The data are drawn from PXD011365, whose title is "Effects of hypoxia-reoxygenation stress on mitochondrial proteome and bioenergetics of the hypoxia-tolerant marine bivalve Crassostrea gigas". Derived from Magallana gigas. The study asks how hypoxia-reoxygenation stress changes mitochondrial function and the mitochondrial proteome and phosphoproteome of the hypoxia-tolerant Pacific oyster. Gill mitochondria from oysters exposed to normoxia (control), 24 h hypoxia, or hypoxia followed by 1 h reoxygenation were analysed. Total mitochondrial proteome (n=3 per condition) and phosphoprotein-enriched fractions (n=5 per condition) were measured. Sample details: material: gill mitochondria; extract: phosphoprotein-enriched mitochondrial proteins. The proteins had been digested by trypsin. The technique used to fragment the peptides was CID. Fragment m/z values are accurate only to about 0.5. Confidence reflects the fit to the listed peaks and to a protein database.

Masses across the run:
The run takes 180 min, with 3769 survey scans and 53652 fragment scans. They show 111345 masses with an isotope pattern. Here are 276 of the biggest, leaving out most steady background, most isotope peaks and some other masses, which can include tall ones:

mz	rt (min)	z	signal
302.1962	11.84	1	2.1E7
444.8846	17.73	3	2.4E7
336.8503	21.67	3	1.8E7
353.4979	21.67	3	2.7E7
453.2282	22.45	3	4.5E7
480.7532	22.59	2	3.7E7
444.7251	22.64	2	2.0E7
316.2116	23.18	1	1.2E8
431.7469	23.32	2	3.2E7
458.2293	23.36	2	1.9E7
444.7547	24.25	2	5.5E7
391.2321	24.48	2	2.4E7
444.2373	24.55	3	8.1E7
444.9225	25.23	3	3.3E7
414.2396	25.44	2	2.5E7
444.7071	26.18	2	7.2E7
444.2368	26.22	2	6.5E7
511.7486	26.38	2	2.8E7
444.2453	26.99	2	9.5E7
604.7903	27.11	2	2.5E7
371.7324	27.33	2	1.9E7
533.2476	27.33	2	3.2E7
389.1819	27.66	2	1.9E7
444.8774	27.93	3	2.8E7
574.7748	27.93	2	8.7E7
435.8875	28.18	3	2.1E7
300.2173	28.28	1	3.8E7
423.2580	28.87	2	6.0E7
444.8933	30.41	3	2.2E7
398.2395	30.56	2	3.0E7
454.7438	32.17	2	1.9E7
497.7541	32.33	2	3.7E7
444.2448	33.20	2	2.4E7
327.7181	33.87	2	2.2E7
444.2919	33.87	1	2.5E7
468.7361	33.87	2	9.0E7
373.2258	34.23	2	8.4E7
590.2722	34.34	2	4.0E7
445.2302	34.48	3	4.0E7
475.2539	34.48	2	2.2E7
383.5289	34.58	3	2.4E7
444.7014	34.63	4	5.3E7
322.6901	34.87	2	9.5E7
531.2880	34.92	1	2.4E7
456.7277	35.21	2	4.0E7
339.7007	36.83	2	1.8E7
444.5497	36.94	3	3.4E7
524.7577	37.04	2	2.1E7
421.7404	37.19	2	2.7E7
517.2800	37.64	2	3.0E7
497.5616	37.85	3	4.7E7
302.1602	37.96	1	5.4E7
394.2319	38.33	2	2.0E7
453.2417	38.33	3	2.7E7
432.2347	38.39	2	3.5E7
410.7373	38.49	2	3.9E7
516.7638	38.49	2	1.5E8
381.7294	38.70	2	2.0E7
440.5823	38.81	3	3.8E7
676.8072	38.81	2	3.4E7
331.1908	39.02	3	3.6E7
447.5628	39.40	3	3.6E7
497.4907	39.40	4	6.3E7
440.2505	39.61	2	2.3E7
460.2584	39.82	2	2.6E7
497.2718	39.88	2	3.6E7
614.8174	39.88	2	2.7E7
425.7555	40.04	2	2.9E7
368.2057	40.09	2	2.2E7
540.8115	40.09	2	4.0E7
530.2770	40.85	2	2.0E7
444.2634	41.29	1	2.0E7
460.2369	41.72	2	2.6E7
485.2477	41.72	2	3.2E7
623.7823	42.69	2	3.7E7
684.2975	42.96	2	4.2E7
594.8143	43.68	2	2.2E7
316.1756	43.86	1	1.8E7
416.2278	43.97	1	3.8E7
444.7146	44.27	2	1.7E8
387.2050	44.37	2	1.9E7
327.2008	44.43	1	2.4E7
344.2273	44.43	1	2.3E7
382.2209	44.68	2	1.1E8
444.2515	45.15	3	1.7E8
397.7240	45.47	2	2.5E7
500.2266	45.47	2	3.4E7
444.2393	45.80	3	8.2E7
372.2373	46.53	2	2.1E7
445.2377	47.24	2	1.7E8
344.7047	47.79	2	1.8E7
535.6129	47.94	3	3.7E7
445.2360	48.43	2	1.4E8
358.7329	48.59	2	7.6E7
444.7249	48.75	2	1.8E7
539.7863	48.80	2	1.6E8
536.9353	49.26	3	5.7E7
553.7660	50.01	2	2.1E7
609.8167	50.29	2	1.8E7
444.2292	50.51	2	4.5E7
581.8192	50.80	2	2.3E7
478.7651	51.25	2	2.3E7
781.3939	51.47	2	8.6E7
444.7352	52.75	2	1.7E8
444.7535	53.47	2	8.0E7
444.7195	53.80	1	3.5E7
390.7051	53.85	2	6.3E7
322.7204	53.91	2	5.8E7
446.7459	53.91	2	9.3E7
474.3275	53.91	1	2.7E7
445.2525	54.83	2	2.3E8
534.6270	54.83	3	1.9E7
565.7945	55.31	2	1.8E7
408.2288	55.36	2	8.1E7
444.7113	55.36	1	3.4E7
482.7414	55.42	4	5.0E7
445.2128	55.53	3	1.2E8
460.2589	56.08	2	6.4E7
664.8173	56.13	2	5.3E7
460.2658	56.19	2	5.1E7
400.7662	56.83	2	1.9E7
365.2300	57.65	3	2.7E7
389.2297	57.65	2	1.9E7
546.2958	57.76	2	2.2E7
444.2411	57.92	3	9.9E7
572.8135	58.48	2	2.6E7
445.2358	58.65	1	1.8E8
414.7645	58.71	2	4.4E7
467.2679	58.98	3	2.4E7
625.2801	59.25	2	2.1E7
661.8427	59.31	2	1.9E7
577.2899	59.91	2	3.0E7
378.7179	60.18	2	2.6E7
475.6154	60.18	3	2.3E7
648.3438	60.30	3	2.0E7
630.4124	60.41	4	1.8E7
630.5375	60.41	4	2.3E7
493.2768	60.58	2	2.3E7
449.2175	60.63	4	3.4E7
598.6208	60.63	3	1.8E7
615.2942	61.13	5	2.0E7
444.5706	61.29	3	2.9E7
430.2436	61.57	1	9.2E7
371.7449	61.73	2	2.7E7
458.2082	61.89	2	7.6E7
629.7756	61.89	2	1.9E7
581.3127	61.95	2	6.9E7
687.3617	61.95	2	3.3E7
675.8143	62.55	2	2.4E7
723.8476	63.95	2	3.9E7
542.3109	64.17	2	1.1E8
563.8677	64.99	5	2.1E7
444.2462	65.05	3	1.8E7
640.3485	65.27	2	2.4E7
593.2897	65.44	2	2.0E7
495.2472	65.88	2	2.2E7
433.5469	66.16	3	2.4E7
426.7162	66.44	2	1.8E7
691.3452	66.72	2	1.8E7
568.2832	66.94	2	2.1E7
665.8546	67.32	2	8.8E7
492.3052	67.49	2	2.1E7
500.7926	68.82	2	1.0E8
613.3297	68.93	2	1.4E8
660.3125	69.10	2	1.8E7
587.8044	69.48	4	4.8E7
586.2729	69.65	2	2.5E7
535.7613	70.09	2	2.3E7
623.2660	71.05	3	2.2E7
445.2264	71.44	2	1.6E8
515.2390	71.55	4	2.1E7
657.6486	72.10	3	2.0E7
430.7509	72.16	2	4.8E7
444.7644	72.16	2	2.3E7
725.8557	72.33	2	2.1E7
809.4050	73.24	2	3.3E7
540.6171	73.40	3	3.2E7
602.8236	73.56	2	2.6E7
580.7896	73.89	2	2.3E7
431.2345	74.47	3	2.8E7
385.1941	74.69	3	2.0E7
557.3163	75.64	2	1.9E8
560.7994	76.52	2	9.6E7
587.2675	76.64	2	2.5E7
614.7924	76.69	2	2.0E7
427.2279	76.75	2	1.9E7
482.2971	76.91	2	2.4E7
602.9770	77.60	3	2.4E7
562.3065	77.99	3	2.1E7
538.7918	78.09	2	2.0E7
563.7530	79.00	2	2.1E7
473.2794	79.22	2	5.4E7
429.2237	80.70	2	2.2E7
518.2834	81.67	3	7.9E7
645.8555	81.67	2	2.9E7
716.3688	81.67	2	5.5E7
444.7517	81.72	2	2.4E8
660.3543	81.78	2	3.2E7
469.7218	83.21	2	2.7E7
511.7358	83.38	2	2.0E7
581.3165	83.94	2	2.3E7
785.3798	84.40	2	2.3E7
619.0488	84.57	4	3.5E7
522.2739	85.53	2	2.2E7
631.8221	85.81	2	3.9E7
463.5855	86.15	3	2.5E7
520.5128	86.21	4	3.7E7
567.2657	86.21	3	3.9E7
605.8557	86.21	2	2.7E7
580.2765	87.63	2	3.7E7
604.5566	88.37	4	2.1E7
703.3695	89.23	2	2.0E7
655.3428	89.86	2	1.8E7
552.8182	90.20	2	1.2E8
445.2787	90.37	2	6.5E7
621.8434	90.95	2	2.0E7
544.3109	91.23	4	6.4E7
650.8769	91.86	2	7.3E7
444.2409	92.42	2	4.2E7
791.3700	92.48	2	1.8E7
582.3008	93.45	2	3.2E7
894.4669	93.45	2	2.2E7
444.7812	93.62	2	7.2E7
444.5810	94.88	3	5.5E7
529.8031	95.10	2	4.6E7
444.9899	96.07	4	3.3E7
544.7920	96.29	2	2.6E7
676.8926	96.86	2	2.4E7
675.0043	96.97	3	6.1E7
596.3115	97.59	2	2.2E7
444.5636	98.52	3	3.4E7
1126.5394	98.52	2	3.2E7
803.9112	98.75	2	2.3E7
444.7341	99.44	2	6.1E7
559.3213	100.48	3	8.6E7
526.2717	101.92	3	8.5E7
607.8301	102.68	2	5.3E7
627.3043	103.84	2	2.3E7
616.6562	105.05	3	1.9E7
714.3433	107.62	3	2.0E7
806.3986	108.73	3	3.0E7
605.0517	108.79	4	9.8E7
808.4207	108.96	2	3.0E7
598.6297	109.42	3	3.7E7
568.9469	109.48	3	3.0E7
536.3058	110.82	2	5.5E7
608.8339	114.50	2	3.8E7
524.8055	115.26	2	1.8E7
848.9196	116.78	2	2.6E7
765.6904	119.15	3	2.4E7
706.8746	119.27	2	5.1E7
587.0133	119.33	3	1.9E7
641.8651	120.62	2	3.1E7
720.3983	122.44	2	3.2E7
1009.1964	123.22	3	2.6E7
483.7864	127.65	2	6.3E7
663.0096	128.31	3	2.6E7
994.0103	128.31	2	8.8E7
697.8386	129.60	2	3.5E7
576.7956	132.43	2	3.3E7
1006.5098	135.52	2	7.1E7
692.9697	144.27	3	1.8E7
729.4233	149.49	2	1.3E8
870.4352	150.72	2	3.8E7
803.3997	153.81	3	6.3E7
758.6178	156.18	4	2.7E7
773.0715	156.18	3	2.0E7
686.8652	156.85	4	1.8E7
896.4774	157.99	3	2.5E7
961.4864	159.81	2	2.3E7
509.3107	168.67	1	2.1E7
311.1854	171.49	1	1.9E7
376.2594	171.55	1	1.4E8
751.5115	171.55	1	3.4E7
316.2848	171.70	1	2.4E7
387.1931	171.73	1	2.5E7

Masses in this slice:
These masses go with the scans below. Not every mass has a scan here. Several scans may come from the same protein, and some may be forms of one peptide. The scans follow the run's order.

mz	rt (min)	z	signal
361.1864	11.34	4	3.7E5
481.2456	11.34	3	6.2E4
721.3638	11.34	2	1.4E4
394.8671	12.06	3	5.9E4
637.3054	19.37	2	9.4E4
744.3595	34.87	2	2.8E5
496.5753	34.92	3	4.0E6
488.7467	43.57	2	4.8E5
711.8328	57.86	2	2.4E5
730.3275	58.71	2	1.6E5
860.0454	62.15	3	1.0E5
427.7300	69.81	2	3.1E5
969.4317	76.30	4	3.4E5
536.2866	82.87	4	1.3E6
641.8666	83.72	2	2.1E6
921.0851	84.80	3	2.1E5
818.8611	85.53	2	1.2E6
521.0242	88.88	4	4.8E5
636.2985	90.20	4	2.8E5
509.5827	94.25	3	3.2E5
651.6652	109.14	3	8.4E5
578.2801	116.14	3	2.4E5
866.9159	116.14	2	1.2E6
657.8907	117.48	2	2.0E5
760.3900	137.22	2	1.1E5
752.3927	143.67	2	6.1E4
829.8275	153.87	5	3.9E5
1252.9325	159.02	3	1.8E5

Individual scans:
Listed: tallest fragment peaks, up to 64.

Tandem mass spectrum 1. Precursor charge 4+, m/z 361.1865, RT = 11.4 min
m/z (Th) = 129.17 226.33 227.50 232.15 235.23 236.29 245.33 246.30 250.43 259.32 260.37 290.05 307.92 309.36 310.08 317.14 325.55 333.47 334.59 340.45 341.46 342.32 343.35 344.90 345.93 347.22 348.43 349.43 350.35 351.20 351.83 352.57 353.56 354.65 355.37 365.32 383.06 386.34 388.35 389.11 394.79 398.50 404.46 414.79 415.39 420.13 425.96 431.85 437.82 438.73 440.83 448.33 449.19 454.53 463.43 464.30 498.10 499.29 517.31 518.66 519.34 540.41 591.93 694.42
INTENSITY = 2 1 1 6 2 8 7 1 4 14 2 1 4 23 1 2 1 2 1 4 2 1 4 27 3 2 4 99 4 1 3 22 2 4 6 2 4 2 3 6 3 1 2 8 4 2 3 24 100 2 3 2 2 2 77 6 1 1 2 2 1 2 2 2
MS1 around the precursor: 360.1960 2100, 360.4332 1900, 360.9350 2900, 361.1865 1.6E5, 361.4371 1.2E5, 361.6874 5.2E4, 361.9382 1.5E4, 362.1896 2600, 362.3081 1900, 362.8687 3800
Rank 1: MKQEPVRPEDGR, probability 99%
Matched peaks: 259.32 b4^2, 309.36 y8^3, 352.57 y9^3, 388.35 b3, 414.79 y7^2, 437.82 y11^3, 463.43 y8^2, 517.31 b4

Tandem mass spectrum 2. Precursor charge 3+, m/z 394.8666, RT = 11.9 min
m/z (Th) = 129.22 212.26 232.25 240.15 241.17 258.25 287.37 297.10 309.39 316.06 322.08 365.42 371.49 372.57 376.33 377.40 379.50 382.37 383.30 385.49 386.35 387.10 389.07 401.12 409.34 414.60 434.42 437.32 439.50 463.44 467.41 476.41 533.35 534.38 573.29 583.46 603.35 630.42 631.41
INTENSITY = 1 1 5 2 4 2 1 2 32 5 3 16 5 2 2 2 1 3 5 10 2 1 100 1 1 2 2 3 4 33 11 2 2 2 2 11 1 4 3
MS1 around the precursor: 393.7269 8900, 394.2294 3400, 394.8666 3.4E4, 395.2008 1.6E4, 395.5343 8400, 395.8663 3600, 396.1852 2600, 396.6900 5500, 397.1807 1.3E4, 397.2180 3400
Rank 1: QEPVRPEDGR, probability 99%
Matched peaks: 232.25 y2, 240.15 b2-H2O, 241.17 b2-NH3, 309.39 y8^3, 365.42 y6^2, 389.07 p-H2O^3, 463.44 y8^2, 467.41 b8-H2O^2

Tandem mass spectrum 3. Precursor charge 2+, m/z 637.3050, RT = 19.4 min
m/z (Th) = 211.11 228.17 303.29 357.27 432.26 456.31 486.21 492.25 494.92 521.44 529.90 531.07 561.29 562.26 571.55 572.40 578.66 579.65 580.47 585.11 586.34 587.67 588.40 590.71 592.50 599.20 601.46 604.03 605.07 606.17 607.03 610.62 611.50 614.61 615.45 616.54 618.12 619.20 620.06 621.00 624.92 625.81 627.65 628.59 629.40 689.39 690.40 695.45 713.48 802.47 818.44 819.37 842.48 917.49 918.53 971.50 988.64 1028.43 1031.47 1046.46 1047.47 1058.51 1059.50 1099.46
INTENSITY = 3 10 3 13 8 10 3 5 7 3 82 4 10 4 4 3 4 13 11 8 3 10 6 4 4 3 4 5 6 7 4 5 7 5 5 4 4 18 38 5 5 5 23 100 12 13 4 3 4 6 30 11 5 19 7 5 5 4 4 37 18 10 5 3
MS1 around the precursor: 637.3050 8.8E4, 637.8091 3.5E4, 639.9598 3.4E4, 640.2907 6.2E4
Rank 1: VQEVEQEEQR, probability 99%
Matched peaks: 211.11 b2-NH3, 228.17 b2, 303.29 y2, 357.27 b3, 432.26 y3, 456.31 b4, 561.29 y4, 562.26 y4 13C, 587.67 y9^2, 628.59 p-H2O^2, 689.39 y5, 690.40 y5 13C, 695.45 b6-H2O, 713.48 b6, 818.44 y6, 819.37 y6 13C, 842.48 b7, 917.49 y7, 918.53 y7 13C, 971.50 b8, 1028.43 y8-H2O, 1046.46 y8, 1047.47 y8 13C, 1099.46 b9

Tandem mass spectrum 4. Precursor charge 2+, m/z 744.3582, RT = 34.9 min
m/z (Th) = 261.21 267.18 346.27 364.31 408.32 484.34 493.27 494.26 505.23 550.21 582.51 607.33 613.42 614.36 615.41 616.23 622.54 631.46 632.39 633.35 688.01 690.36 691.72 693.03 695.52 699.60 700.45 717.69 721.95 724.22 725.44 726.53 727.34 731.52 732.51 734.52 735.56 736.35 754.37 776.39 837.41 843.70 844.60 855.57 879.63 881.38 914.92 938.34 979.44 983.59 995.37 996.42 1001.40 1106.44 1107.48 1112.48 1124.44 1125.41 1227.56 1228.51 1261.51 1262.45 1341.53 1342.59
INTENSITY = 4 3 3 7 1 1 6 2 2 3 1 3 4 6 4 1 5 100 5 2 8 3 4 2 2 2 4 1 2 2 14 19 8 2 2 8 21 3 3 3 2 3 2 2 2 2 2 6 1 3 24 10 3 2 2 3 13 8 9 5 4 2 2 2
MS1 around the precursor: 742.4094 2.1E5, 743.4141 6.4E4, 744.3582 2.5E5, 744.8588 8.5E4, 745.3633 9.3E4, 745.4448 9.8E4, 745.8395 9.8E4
Rank 1: IIHEGGFTQEDNK, probability 99%
Matched peaks: 261.21 y2, 346.27 b3-H2O, 364.31 b3, 493.27 b4, 494.26 b4 13C, 505.23 y4, 550.21 b5, 607.33 b6, 631.46 y11^2, 688.01 y12^2, 726.53 a7, 735.56 p-H2O^2, 754.37 b7, 881.38 y7, 938.34 y8, 983.59 b9, 995.37 y9, 996.42 y9 13C, 1112.48 b10, 1124.44 y10, 1125.41 y10 13C, 1227.56 b11, 1228.51 b11 13C, 1261.51 y11, 1262.45 y11 13C

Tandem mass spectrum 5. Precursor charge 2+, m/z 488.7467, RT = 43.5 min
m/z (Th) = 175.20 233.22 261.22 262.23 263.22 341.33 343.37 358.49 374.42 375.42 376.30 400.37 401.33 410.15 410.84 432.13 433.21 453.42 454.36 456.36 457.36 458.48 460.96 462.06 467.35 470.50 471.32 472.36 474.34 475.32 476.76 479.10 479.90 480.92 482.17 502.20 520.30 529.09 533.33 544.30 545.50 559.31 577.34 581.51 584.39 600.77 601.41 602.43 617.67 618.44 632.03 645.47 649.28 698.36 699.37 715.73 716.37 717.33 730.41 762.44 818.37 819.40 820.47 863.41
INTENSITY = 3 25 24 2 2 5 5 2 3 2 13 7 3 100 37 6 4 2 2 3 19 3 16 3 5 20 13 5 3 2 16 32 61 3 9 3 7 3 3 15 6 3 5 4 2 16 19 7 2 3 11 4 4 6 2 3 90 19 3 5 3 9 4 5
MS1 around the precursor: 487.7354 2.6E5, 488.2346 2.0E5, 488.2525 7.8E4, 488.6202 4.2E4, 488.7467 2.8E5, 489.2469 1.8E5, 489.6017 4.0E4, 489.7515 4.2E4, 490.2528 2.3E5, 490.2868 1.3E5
Rank 1: LFDGSGGPAR, probability 70%; alternatively IFDGSGGPAR, probability 25%
Matched peaks (top candidate): 175.20 y1, 233.22 a2, 261.22 b2, 343.37 y3, 376.30 b3, 400.37 y4, 401.33 y4 13C, 457.36 y5, 458.48 y5 13C, 479.90 p-H2O^2, 520.30 b5, 544.30 y6, 545.50 y6 13C, 559.31 b6-H2O, 577.34 b6, 584.39 y7-NH3, 601.41 y7, 602.43 y7 13C, 698.36 y8-H2O, 716.37 y8, 717.33 y8 13C, 863.41 y9

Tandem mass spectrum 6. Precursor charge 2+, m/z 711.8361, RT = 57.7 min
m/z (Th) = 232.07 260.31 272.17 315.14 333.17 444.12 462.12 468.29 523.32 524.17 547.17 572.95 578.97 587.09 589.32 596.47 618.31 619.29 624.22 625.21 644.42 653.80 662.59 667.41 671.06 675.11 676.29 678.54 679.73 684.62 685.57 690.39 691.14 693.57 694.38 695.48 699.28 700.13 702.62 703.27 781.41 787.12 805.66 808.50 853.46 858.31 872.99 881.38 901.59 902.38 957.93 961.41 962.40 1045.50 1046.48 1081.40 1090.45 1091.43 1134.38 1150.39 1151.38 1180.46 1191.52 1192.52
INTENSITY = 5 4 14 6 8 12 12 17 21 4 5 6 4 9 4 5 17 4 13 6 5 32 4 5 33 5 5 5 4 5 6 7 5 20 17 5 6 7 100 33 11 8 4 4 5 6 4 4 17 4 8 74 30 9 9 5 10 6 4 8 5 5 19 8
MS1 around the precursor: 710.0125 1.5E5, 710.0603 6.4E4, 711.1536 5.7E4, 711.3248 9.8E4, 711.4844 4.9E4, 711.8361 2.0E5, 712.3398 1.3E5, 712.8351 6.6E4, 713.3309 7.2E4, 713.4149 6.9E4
Rank 1: C[+57.0215]ATEPTC[+71.0371]SLELK, probability 40%
Matched peaks: 232.07 b2, 315.14 b3-H2O, 333.17 b3, 444.12 b4-H2O, 462.12 b4, 589.32 y5, 702.62 p-H2O^2, 961.41 y8, 962.40 y8 13C, 1090.45 y9, 1091.43 y9 13C, 1191.52 y10, 1192.52 y10 13C

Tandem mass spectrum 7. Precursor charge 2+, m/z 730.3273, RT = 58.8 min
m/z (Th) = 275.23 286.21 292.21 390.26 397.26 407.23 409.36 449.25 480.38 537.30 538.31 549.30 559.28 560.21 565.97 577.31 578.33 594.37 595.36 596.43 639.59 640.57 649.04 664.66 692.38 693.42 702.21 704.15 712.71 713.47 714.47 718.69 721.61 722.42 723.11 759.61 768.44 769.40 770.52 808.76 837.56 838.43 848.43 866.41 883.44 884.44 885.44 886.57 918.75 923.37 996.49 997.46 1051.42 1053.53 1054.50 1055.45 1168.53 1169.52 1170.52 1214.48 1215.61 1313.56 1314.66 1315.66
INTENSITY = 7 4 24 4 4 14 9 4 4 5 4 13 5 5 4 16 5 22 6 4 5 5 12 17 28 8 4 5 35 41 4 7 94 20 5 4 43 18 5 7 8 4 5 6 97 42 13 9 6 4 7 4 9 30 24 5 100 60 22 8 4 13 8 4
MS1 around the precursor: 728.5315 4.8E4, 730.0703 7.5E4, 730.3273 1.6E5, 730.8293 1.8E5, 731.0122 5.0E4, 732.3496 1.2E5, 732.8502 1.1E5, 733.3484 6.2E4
Rank 1: M[+15.9949]VC[+57.0215]NQGC[+57.0215]GKYVK, probability 85%
Matched peaks: 407.23 b3, 409.36 y3, 537.30 y4, 577.31 y5-NH3, 578.33 y5-NH3 13C, 594.37 y5, 595.36 y5 13C, 721.61 p-H2O^2, 848.43 b7-H2O, 866.41 b7, 923.37 b8, 1051.42 b9, 1053.53 y9, 1054.50 y9 13C, 1214.48 b10, 1215.61 b10 13C, 1313.56 b11, 1314.66 b11 13C

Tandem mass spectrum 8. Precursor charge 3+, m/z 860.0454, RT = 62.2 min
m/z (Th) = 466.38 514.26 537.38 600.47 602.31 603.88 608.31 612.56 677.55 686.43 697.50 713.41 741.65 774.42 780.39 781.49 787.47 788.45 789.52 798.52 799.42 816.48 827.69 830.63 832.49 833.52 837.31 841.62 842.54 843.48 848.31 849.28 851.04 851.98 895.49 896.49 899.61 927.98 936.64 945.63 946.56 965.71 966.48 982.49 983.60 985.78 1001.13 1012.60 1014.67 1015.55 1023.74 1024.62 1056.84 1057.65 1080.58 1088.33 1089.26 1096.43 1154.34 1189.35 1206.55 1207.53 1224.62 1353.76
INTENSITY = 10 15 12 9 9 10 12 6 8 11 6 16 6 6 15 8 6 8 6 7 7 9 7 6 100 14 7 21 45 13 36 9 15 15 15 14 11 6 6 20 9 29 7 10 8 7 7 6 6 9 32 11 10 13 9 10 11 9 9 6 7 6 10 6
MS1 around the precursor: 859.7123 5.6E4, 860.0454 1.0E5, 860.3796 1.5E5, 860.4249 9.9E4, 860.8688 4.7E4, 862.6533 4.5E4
Rank 1: no confident match

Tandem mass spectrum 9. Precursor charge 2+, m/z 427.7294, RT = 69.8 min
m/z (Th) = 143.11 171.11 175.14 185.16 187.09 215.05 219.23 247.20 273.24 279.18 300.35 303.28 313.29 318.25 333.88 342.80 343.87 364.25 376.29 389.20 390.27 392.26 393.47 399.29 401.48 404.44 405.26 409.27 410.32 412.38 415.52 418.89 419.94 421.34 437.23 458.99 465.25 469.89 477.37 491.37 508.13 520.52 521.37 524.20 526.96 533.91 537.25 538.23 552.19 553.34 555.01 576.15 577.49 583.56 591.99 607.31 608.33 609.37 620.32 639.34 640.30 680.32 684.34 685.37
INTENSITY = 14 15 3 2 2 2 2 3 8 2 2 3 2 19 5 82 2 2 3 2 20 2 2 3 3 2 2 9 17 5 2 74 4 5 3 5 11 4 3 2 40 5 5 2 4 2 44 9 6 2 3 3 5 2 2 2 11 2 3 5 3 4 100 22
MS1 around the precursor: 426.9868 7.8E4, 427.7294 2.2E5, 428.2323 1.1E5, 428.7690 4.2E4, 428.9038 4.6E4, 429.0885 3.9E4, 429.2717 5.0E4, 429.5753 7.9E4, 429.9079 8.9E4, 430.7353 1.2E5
Rank 1: GIFFSQR, probability 99%
Matched peaks: 143.11 a2, 171.11 b2, 175.14 y1, 303.28 y2, 318.25 b3, 342.80 y5^2, 390.27 y3, 418.89 p-H2O^2, 437.23 a4, 465.25 b4, 537.25 y4, 538.23 y4 13C, 552.19 b5, 553.34 b5 13C, 680.32 b6, 684.34 y5, 685.37 y5 13C

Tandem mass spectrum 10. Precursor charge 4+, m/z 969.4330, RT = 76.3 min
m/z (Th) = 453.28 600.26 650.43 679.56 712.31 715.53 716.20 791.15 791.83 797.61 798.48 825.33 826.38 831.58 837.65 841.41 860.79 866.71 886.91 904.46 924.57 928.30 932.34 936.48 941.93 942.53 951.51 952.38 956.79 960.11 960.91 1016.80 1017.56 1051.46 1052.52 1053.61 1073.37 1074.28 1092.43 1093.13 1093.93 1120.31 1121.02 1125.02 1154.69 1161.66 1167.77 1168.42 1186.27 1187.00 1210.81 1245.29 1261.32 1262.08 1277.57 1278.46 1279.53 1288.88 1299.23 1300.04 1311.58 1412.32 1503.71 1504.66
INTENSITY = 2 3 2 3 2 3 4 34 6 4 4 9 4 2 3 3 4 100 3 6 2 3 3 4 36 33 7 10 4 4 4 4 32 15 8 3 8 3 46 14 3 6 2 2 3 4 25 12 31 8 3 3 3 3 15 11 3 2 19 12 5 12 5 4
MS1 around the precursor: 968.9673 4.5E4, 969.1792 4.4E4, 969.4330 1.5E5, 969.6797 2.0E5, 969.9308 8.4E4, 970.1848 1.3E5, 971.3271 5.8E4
Rank 1: no reliable match

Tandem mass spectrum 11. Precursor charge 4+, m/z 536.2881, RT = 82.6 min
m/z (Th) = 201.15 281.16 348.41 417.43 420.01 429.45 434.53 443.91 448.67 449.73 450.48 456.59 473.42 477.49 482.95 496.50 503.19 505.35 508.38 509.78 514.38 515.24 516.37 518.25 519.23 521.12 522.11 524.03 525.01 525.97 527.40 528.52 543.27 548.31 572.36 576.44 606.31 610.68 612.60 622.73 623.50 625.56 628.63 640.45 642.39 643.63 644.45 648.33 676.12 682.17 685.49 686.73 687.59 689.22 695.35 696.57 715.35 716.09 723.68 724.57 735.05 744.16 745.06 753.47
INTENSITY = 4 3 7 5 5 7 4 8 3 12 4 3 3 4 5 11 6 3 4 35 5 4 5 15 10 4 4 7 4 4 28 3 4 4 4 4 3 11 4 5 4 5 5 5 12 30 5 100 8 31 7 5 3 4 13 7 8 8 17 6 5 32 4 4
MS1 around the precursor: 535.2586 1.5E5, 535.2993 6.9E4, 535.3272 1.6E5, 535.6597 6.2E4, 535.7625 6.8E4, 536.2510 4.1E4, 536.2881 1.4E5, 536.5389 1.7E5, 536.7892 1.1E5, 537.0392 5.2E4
Rank 1: VTLDNLGGSPLHNAAEVGHLK, probability 99%
Matched peaks: 201.15 b2, 496.50 y15^3, 543.27 b5, 610.68 y18^3, 643.63 y12^2, 648.33 y19^3, 682.17 y6 or y20^3, 695.35 b14^2 or b7-H2O, 715.35 y14^2, 744.16 y15^2

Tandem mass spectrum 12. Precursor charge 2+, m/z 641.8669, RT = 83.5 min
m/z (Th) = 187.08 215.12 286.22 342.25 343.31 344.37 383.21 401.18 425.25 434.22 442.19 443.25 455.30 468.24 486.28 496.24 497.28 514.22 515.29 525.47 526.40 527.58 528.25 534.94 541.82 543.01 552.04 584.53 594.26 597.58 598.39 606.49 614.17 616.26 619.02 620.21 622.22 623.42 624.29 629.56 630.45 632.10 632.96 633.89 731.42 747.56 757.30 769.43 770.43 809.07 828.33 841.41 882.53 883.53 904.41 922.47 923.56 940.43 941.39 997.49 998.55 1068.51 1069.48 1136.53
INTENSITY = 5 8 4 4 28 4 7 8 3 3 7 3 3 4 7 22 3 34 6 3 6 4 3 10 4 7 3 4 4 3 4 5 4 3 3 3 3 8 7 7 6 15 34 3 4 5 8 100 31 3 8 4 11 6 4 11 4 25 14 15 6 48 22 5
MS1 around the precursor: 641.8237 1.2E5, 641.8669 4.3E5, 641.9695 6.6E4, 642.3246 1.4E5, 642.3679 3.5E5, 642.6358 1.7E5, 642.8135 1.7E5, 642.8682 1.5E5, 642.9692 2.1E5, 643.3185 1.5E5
Rank 1: TLADLPETVPVK, probability 99%
Matched peaks: 187.08 a2, 215.12 b2, 286.22 b3, 343.31 y3, 383.21 b4-H2O, 401.18 b4, 425.25 y4-NH3, 442.19 y4, 486.28 a5, 496.24 b5-H2O, 497.28 b5-H2O 13C, 514.22 b5, 515.29 b5 13C, 534.94 y10^2, 632.96 p-H2O^2, 769.43 y7, 770.43 y7 13C, 841.41 b8, 882.53 y8, 883.53 y8 13C, 922.47 b9-H2O, 923.56 b9-H2O 13C, 940.43 b9, 941.39 b9 13C, 997.49 y9, 998.55 y9 13C, 1068.51 y10, 1069.48 y10 13C, 1136.53 b11

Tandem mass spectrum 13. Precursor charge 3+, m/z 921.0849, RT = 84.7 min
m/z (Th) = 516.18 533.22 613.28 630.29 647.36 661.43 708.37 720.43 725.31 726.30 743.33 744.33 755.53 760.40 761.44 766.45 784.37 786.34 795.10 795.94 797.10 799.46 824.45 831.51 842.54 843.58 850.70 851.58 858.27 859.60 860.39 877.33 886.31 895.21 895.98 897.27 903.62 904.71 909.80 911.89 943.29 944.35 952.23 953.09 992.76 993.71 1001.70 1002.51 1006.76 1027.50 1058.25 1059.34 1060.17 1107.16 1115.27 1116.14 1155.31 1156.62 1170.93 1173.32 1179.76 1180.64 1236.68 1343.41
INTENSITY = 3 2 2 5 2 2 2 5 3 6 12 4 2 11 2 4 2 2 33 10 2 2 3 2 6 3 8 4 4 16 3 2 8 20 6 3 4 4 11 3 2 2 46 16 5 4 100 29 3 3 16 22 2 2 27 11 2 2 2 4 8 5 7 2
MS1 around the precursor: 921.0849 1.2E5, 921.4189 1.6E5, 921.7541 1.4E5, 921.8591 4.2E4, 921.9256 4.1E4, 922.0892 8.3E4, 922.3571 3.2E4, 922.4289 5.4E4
Rank 1: SSDNENIVNAEPTEQEEDYHSIIK, probability 90%
Matched peaks: 516.18 b5-NH3, 533.22 b5, 630.29 b6-NH3, 647.36 b6, 743.33 b7-NH3 or y6-NH3, 760.40 b7 or y6, 795.10 y13^2, 859.60 y14^2 or b8, 895.21 y15^2, 952.23 y16^2, 1001.70 y17^2 or b18^2, 1027.50 b10-NH3, 1058.25 y18^2, 1115.27 y19^2, 1179.76 y20^2, 1236.68 y21^2

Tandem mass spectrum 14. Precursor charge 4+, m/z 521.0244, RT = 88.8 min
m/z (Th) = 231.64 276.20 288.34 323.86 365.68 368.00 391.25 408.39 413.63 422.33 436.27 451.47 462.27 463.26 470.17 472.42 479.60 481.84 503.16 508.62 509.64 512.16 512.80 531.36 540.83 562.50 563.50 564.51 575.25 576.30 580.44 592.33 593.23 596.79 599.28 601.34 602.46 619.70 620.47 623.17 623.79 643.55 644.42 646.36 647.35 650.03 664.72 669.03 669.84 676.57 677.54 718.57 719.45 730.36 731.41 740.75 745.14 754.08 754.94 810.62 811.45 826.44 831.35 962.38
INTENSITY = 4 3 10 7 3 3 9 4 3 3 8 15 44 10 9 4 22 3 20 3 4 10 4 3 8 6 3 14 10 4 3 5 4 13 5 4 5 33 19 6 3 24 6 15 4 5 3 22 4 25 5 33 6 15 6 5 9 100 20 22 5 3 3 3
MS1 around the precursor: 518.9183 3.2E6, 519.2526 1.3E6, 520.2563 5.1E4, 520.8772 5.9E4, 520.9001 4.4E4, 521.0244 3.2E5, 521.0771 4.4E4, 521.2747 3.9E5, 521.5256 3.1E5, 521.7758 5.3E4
Rank 1: KLTEEEIDQHLVAIAEKD, probability 99%
Matched peaks: 231.64 y4^2, 288.34 y5^2, 365.68 b6^2, 391.25 y3, 451.47 y12^3, 462.27 y4, 463.26 y4 13C, 472.42 b4, 479.60 b12^3 or b8^2, 503.16 b13^3, 562.50 y10^2, 564.51 b15^3, 575.25 y5, 576.30 y5 13C, 601.34 b5, 619.70 y11^2, 646.36 y6, 647.35 y6 13C, 669.03 b11^2, 676.57 y12^2, 718.57 b12^2, 730.36 b6, 731.41 b6 13C, 745.14 b13-H2O^2, 754.08 b13^2, 810.62 b14^2, 826.44 b7-NH3

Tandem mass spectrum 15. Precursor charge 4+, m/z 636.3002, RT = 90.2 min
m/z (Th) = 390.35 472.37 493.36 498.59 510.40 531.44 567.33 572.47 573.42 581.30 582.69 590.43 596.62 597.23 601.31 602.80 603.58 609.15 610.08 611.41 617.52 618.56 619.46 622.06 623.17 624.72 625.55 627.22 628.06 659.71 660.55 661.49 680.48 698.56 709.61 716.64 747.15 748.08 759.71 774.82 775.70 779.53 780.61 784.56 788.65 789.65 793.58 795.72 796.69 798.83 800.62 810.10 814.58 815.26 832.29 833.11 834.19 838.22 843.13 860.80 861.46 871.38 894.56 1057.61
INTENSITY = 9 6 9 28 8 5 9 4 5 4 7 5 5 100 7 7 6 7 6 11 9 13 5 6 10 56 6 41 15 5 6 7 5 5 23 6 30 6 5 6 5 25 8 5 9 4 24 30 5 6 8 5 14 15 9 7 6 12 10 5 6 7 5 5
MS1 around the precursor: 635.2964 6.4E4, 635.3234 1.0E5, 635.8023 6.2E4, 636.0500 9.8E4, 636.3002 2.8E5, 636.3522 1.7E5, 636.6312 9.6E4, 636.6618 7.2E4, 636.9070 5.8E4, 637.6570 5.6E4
Rank 1: not identified

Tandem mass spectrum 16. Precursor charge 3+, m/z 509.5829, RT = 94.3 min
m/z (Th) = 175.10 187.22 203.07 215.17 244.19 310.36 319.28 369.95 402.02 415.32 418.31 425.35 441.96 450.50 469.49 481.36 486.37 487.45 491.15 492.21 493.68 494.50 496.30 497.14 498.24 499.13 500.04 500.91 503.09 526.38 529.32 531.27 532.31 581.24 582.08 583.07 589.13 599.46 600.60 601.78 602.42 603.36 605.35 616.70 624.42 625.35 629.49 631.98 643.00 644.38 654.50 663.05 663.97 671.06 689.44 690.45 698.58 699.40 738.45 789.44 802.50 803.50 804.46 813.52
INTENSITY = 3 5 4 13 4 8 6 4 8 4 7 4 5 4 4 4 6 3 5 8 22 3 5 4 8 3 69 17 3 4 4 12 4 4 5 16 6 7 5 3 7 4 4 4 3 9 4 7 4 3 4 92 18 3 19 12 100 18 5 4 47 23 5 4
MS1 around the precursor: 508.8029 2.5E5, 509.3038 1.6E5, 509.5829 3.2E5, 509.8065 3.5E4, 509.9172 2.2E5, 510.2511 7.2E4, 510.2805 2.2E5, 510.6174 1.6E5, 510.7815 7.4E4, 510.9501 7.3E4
Rank 1: MAC[+57.0215]LLAELEDHPK, probability 99%
Matched peaks: 175.10 a2, 203.07 b2, 244.19 y2, 496.30 y4, 583.07 y10^2, 625.35 y5, 663.05 y11^2, 689.44 y12-H2O^2, 698.58 y12^2, 738.45 y6, 789.44 b7

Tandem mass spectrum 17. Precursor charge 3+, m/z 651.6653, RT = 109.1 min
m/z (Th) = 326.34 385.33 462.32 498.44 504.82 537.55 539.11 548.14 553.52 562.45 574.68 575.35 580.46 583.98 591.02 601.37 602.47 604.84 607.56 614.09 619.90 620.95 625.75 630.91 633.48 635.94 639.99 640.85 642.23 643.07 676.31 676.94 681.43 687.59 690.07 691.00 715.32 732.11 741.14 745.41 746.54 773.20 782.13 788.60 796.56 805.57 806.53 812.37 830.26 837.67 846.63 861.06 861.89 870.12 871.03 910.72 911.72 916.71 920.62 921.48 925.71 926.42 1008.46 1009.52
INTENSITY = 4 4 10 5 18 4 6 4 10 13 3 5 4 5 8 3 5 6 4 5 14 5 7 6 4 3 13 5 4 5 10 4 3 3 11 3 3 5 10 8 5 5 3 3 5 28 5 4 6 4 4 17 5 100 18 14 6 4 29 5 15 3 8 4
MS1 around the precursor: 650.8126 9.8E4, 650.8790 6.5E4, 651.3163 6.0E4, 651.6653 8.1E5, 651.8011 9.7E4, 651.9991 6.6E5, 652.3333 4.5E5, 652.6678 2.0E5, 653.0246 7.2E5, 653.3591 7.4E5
Compared with scan 14, this peptide measures about 128.09 Da lighter. The peaks in common include that scan's y4, y5, y10^2, y11^2 and y12^2. Shifted by that mass, divided by the ion's charge: scan 14's b11^2 to 604.84 (b10^2 here), b13^2 to 690.07 (b12^2 here).
Rank 1: LTEEEIDQHLVAIAEKD, probability 99%
Matched peaks: 462.32 y4, 498.44 y9^2, 553.52 y10-H2O^2, 562.45 y10^2, 575.35 y5, 604.84 b10^2, 619.90 y11^2, 676.31 y12^2, 690.07 b12^2, 715.32 b6, 741.14 y13^2, 745.41 y7, 805.57 y14^2, 812.37 b7-H2O, 830.26 b7, 861.06 y15-H2O^2, 870.12 y15^2, 910.72 b16^2, 920.62 y16^2

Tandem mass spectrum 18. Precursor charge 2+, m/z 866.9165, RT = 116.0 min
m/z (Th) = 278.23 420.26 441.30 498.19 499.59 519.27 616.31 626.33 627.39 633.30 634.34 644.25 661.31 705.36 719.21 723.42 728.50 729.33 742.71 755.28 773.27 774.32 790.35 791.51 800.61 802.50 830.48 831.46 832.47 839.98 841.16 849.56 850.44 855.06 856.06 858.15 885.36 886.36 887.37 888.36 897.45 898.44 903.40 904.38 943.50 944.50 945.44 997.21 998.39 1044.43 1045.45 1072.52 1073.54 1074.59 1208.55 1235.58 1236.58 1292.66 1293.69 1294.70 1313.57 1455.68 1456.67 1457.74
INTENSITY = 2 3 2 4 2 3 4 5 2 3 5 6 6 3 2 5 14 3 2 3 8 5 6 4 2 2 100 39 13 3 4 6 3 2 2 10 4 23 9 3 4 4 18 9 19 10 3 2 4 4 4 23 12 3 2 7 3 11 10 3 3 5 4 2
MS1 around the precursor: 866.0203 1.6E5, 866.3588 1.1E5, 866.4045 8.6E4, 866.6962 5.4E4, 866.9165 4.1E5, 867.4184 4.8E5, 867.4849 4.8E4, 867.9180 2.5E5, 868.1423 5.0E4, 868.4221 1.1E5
Rank 1: YNYGYEIPVDVLC[+57.0215]K, probability 99%
Matched peaks: 278.23 b2, 420.26 y3, 441.30 b3, 498.19 b4, 519.27 y4, 616.31 y5-H2O, 633.30 a5, 634.34 y5, 644.25 b5-NH3, 661.31 b5, 728.50 y12^2, 773.27 b6-NH3, 774.32 b6-NH3 13C, 790.35 b6, 830.48 y7, 831.46 y7 13C, 858.15 p-H2O^2, 885.36 b7-H2O, 886.36 b7-NH3, 887.37 b7-NH3 13C, 903.40 b7, 904.38 b7 13C, 943.50 y8, 944.50 y8 13C, 1072.52 y9, 1073.54 y9 13C, 1235.58 y10, 1236.58 y10 13C, 1292.66 y11, 1293.69 y11 13C, 1313.57 b11, 1455.68 y12, 1456.67 y12 13C

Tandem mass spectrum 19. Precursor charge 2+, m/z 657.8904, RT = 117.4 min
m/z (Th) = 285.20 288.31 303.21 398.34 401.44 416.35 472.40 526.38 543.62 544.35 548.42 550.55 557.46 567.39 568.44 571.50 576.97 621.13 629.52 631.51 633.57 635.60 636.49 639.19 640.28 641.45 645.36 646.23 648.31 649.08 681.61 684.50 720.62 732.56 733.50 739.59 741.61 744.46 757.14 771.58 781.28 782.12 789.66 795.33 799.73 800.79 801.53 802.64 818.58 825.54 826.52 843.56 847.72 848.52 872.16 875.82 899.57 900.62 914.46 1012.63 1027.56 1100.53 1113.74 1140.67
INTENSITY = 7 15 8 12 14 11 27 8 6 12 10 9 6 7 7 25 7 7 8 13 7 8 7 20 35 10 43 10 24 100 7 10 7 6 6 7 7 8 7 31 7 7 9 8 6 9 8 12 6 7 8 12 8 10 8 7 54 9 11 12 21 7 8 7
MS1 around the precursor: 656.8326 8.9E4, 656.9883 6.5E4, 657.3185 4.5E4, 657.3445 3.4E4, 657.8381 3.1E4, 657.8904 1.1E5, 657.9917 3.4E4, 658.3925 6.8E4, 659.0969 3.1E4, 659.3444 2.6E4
Rank 1: SNTIQSLVAIIR, probability 99%
Matched peaks: 285.20 b3-H2O, 288.31 y2, 303.21 b3, 398.34 b4-H2O, 401.44 y3, 416.35 b4, 472.40 y4, 526.38 b5-H2O, 544.35 b5, 557.46 y10^2, 571.50 y5, 631.51 b6, 649.08 p-H2O^2, 684.50 y6, 744.46 b7, 771.58 y7, 825.54 b8-H2O, 826.52 b8-NH3, 843.56 b8, 899.57 y8, 900.62 y8 13C, 914.46 b9, 1012.63 y9, 1027.56 b10, 1113.74 y10, 1140.67 b11

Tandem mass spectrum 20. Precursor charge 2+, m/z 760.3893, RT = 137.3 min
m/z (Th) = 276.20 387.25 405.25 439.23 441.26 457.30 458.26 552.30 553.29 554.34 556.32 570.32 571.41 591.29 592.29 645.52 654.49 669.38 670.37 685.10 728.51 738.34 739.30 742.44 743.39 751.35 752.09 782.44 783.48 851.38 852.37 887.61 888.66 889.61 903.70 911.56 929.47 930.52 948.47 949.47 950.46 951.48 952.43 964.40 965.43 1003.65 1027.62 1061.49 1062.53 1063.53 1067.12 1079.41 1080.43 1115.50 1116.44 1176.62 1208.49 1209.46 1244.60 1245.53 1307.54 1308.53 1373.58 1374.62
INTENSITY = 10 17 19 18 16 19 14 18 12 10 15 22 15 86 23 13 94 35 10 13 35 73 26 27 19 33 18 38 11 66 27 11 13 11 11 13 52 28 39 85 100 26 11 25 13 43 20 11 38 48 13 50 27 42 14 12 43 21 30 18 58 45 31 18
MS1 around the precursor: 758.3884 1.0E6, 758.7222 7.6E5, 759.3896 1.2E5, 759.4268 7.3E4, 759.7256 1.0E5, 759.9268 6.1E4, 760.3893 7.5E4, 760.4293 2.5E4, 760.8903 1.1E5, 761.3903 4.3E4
Rank 1: VIVEDLLM[+15.9949]WEEK, probability 99%
Matched peaks: 276.20 y2, 387.25 y3-H2O, 405.25 y3, 441.26 b4, 556.32 b5, 591.29 y4, 592.29 y4 13C, 654.49 y10^2, 669.38 b6, 670.37 b6 13C, 738.34 y5, 739.30 y5 13C, 751.35 p-H2O^2, 782.44 b7, 783.48 b7 13C, 851.38 y6, 852.37 y6 13C, 911.56 b8-H2O, 929.47 b8, 930.52 b8 13C, 964.40 y7, 965.43 y7 13C, 1061.49 y8-H2O, 1079.41 y8, 1080.43 y8 13C, 1115.50 b9, 1116.44 b9 13C, 1208.49 y9, 1209.46 y9 13C, 1244.60 b10, 1245.53 b10 13C, 1307.54 y10, 1308.53 y10 13C, 1373.58 b11, 1374.62 b11 13C

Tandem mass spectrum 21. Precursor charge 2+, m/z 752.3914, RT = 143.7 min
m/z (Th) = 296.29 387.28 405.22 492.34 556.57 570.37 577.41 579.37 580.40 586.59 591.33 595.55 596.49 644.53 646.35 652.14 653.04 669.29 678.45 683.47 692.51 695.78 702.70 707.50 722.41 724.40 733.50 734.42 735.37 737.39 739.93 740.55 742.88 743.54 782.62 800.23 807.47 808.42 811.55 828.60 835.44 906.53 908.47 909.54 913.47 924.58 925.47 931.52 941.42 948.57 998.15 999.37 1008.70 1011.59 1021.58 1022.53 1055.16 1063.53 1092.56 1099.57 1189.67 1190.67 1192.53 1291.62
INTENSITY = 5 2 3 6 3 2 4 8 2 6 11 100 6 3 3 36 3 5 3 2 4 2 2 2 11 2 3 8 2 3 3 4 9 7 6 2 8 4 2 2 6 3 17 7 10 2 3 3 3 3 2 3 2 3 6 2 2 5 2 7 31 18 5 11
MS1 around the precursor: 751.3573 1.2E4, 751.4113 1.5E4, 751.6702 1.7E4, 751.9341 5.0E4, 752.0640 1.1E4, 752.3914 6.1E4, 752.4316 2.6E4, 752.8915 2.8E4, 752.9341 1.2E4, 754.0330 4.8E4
Compared with scan 20, this peptide measures about 16.00 Da lighter. Shared peaks include scan 20's b6, y3 and y4. Shifted by that mass: that scan's b8 to 913.47, b9 to 1099.57, y5 to 722.41, y6 to 835.44, y7 to 948.57.
Rank 1: VIVEDLLMWEEK, probability 99%
Matched peaks: 387.28 y3-H2O, 405.22 y3, 591.33 y4, 646.35 y10^2, 669.29 b6, 722.41 y5, 835.44 y6, 913.47 b8, 931.52 y7-NH3, 948.57 y7, 1063.53 y8, 1099.57 b9, 1192.53 y9, 1291.62 y10

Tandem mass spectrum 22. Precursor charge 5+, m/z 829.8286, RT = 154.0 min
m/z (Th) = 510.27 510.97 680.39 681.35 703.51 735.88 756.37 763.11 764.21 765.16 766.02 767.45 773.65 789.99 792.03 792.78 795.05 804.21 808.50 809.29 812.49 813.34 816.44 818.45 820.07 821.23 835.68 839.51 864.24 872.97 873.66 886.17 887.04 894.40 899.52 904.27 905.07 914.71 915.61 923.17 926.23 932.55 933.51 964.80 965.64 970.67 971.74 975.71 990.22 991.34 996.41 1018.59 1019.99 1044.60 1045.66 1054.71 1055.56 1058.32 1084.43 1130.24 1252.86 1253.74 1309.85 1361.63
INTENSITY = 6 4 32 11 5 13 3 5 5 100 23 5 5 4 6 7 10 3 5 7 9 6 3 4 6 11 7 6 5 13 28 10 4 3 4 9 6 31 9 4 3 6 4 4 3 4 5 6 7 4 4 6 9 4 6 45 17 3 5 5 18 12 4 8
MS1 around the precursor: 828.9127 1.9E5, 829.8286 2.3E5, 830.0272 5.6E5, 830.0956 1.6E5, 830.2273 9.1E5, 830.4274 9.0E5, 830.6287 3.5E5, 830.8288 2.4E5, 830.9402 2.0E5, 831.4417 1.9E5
Rank 1: TFGDGLVHSSHIDVLVEGDEPLGEIPPPSLTPEIHEIAK, probability 90%
Matched peaks: 680.39 y19^3, 735.88 b21^3, 765.16 y14^2, 886.17 y16^2, 904.27 b17^2, 914.71 y17^2 or b9, 990.22 b19^2, 1019.99 y19^2, 1054.71 b20^2, 1252.86 b24^2

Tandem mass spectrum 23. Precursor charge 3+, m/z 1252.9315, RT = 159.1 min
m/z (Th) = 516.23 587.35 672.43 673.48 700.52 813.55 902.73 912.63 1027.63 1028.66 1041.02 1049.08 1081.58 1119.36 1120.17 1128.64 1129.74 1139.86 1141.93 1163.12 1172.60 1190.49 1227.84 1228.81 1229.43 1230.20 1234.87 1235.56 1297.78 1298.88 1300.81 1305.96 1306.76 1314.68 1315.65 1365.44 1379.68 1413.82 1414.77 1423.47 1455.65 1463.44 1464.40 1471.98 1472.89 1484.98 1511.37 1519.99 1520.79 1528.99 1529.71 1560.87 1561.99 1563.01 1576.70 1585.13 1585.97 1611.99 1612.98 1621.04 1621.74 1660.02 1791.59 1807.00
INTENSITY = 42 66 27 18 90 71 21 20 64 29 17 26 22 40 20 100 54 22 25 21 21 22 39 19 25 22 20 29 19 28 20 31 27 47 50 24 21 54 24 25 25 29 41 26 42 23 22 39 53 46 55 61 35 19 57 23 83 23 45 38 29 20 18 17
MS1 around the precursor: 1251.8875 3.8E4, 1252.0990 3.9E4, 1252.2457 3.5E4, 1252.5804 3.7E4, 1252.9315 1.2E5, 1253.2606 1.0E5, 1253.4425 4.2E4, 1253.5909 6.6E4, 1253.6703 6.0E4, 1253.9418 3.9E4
Rank 1: EIYC[+57.0215]HQTC[+57.0215]ATDTNNIQFVFDAVTDVIIANNLR via the M+1 peak, probability 80%
Matched peaks: 516.23 y4, 587.35 y5, 700.52 y6, 813.55 y7, 912.63 y8, 1027.63 y9, 1028.66 y9 13C, 1049.08 b17^2, 1081.58 y19^2, 1128.64 y10, 1129.74 y10 13C, 1163.12 b19-H2O^2, 1227.84 y11, 1228.81 y11 13C, 1229.43 b20^2, 1298.88 y12, 1314.68 b22^2, 1365.44 b23^2, 1379.68 b11, 1413.82 y13, 1414.77 y13 13C, 1463.44 y26^2, 1528.99 b26^2, 1560.87 y14, 1561.99 y14 13C, 1585.13 b27^2, 1611.99 b28-H2O^2, 1621.04 b28^2, 1660.02 y15, 1791.59 b31^2, 1807.00 y16

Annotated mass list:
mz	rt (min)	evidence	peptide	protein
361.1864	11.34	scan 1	MKQEPVRPEDGR	Ras-like GTP-binding protein Rho1 (K1QVS0)
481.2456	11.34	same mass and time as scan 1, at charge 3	MKQEPVRPEDGR	Ras-like GTP-binding protein Rho1 (K1QVS0)
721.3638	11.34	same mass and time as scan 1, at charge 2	MKQEPVRPEDGR	Ras-like GTP-binding protein Rho1 (K1QVS0)
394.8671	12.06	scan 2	QEPVRPEDGR	Ras-like GTP-binding protein Rho1 (K1QVS0)
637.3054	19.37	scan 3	VQEVEQEEQR	Uncharacterized protein (A0A8W8NT99)
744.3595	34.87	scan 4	IIHEGGFTQEDNK	Guanine nucleotide-binding protein G(O) subunit alpha (K1R2S6)
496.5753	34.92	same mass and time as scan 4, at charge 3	IIHEGGFTQEDNK	Guanine nucleotide-binding protein G(O) subunit alpha (K1R2S6)
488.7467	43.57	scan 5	LFDGSGGPAR (I or L uncertain)	a variant or close relative of Uncharacterized protein (K1QML4)
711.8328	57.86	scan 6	C[+57.0215]ATEPTC[+71.0371]SLELK (only a guess)	Lethal(2) giant larvae-like protein 1 (K1PU46), if the peptide is right
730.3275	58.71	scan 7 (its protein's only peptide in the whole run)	M[+15.9949]VC[+57.0215]NQGC[+57.0215]GKYVK	RNB domain-containing protein (A0A8W8JSN4) (rests on one peptide)
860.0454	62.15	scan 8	unassigned	-
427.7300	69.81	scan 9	GIFFSQR	Tryptophan--tRNA ligase, cytoplasmic (A0A8W8L106)
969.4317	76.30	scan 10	unassigned	-
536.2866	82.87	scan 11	VTLDNLGGSPLHNAAEVGHLK	Espin (K1RMU7)
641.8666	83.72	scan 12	TLADLPETVPVK	MICOS complex subunit MIC13 (A0A8W8P1Z6)
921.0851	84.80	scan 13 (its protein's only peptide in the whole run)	SSDNENIVNAEPTEQEEDYHSIIK	Heat shock protein 75 kDa, mitochondrial (A0A8W8L9I4) (rests on one peptide)
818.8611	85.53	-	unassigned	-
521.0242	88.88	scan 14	KLTEEEIDQHLVAIAEKD	Proteasome subunit alpha type (A0A8W8I055)
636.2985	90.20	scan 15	unassigned	-
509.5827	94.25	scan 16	MAC[+57.0215]LLAELEDHPK	Golgi apparatus protein 1 (A0A8W8K097)
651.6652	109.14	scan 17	LTEEEIDQHLVAIAEKD	Proteasome subunit alpha type (A0A8W8I055)
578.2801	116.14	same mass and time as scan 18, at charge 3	YNYGYEIPVDVLC[+57.0215]K	Proteasome subunit alpha type (A0A8W8I055)
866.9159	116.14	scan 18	YNYGYEIPVDVLC[+57.0215]K	Proteasome subunit alpha type (A0A8W8I055)
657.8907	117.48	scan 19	SNTIQSLVAIIR	Guanine nucleotide-binding protein G(O) subunit alpha (K1R2S6)
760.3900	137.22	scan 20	VIVEDLLM[+15.9949]WEEK	Uncharacterized protein (K1QML4)
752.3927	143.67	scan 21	VIVEDLLMWEEK	Uncharacterized protein (K1QML4)
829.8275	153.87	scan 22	TFGDGLVHSSHIDVLVEGDEPLGEIPPPSLTPEIHEIAK	4-hydroxybutyrate coenzyme A transferase (K1QUX6)
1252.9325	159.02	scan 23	EIYC[+57.0215]HQTC[+57.0215]ATDTNNIQFVFDAVTDVIIANNLR via the M+1 peak (uncertain)	Guanine nucleotide-binding protein G(O) subunit alpha (K1R2S6), if the peptide is right

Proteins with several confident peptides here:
- Scans 1 and 2: 2 peptides of Ras-like GTP-binding protein Rho1 (CGI_10012684, K1QVS0, Magallana gigas). These scans cover residues 262-273 of its 320 residues.
- Scans 4 and 19: 2 peptides of Guanine nucleotide-binding protein G(O) subunit alpha (CGI_10014759, K1R2S6, Magallana gigas). These scans cover residues 55-67 and 75-86 of its 354 residues. Scan 23 may belong here too.
- Scans 5, 20 and 21: 2 peptides of Uncharacterized protein (CGI_10018739, K1QML4, Magallana gigas) or of its close relatives.
- Scans 14, 17 and 18: 3 peptides of Proteasome subunit alpha type (A0A8W8I055, Magallana gigas). These scans cover residues 103-116 and 229-246 of its 246 residues.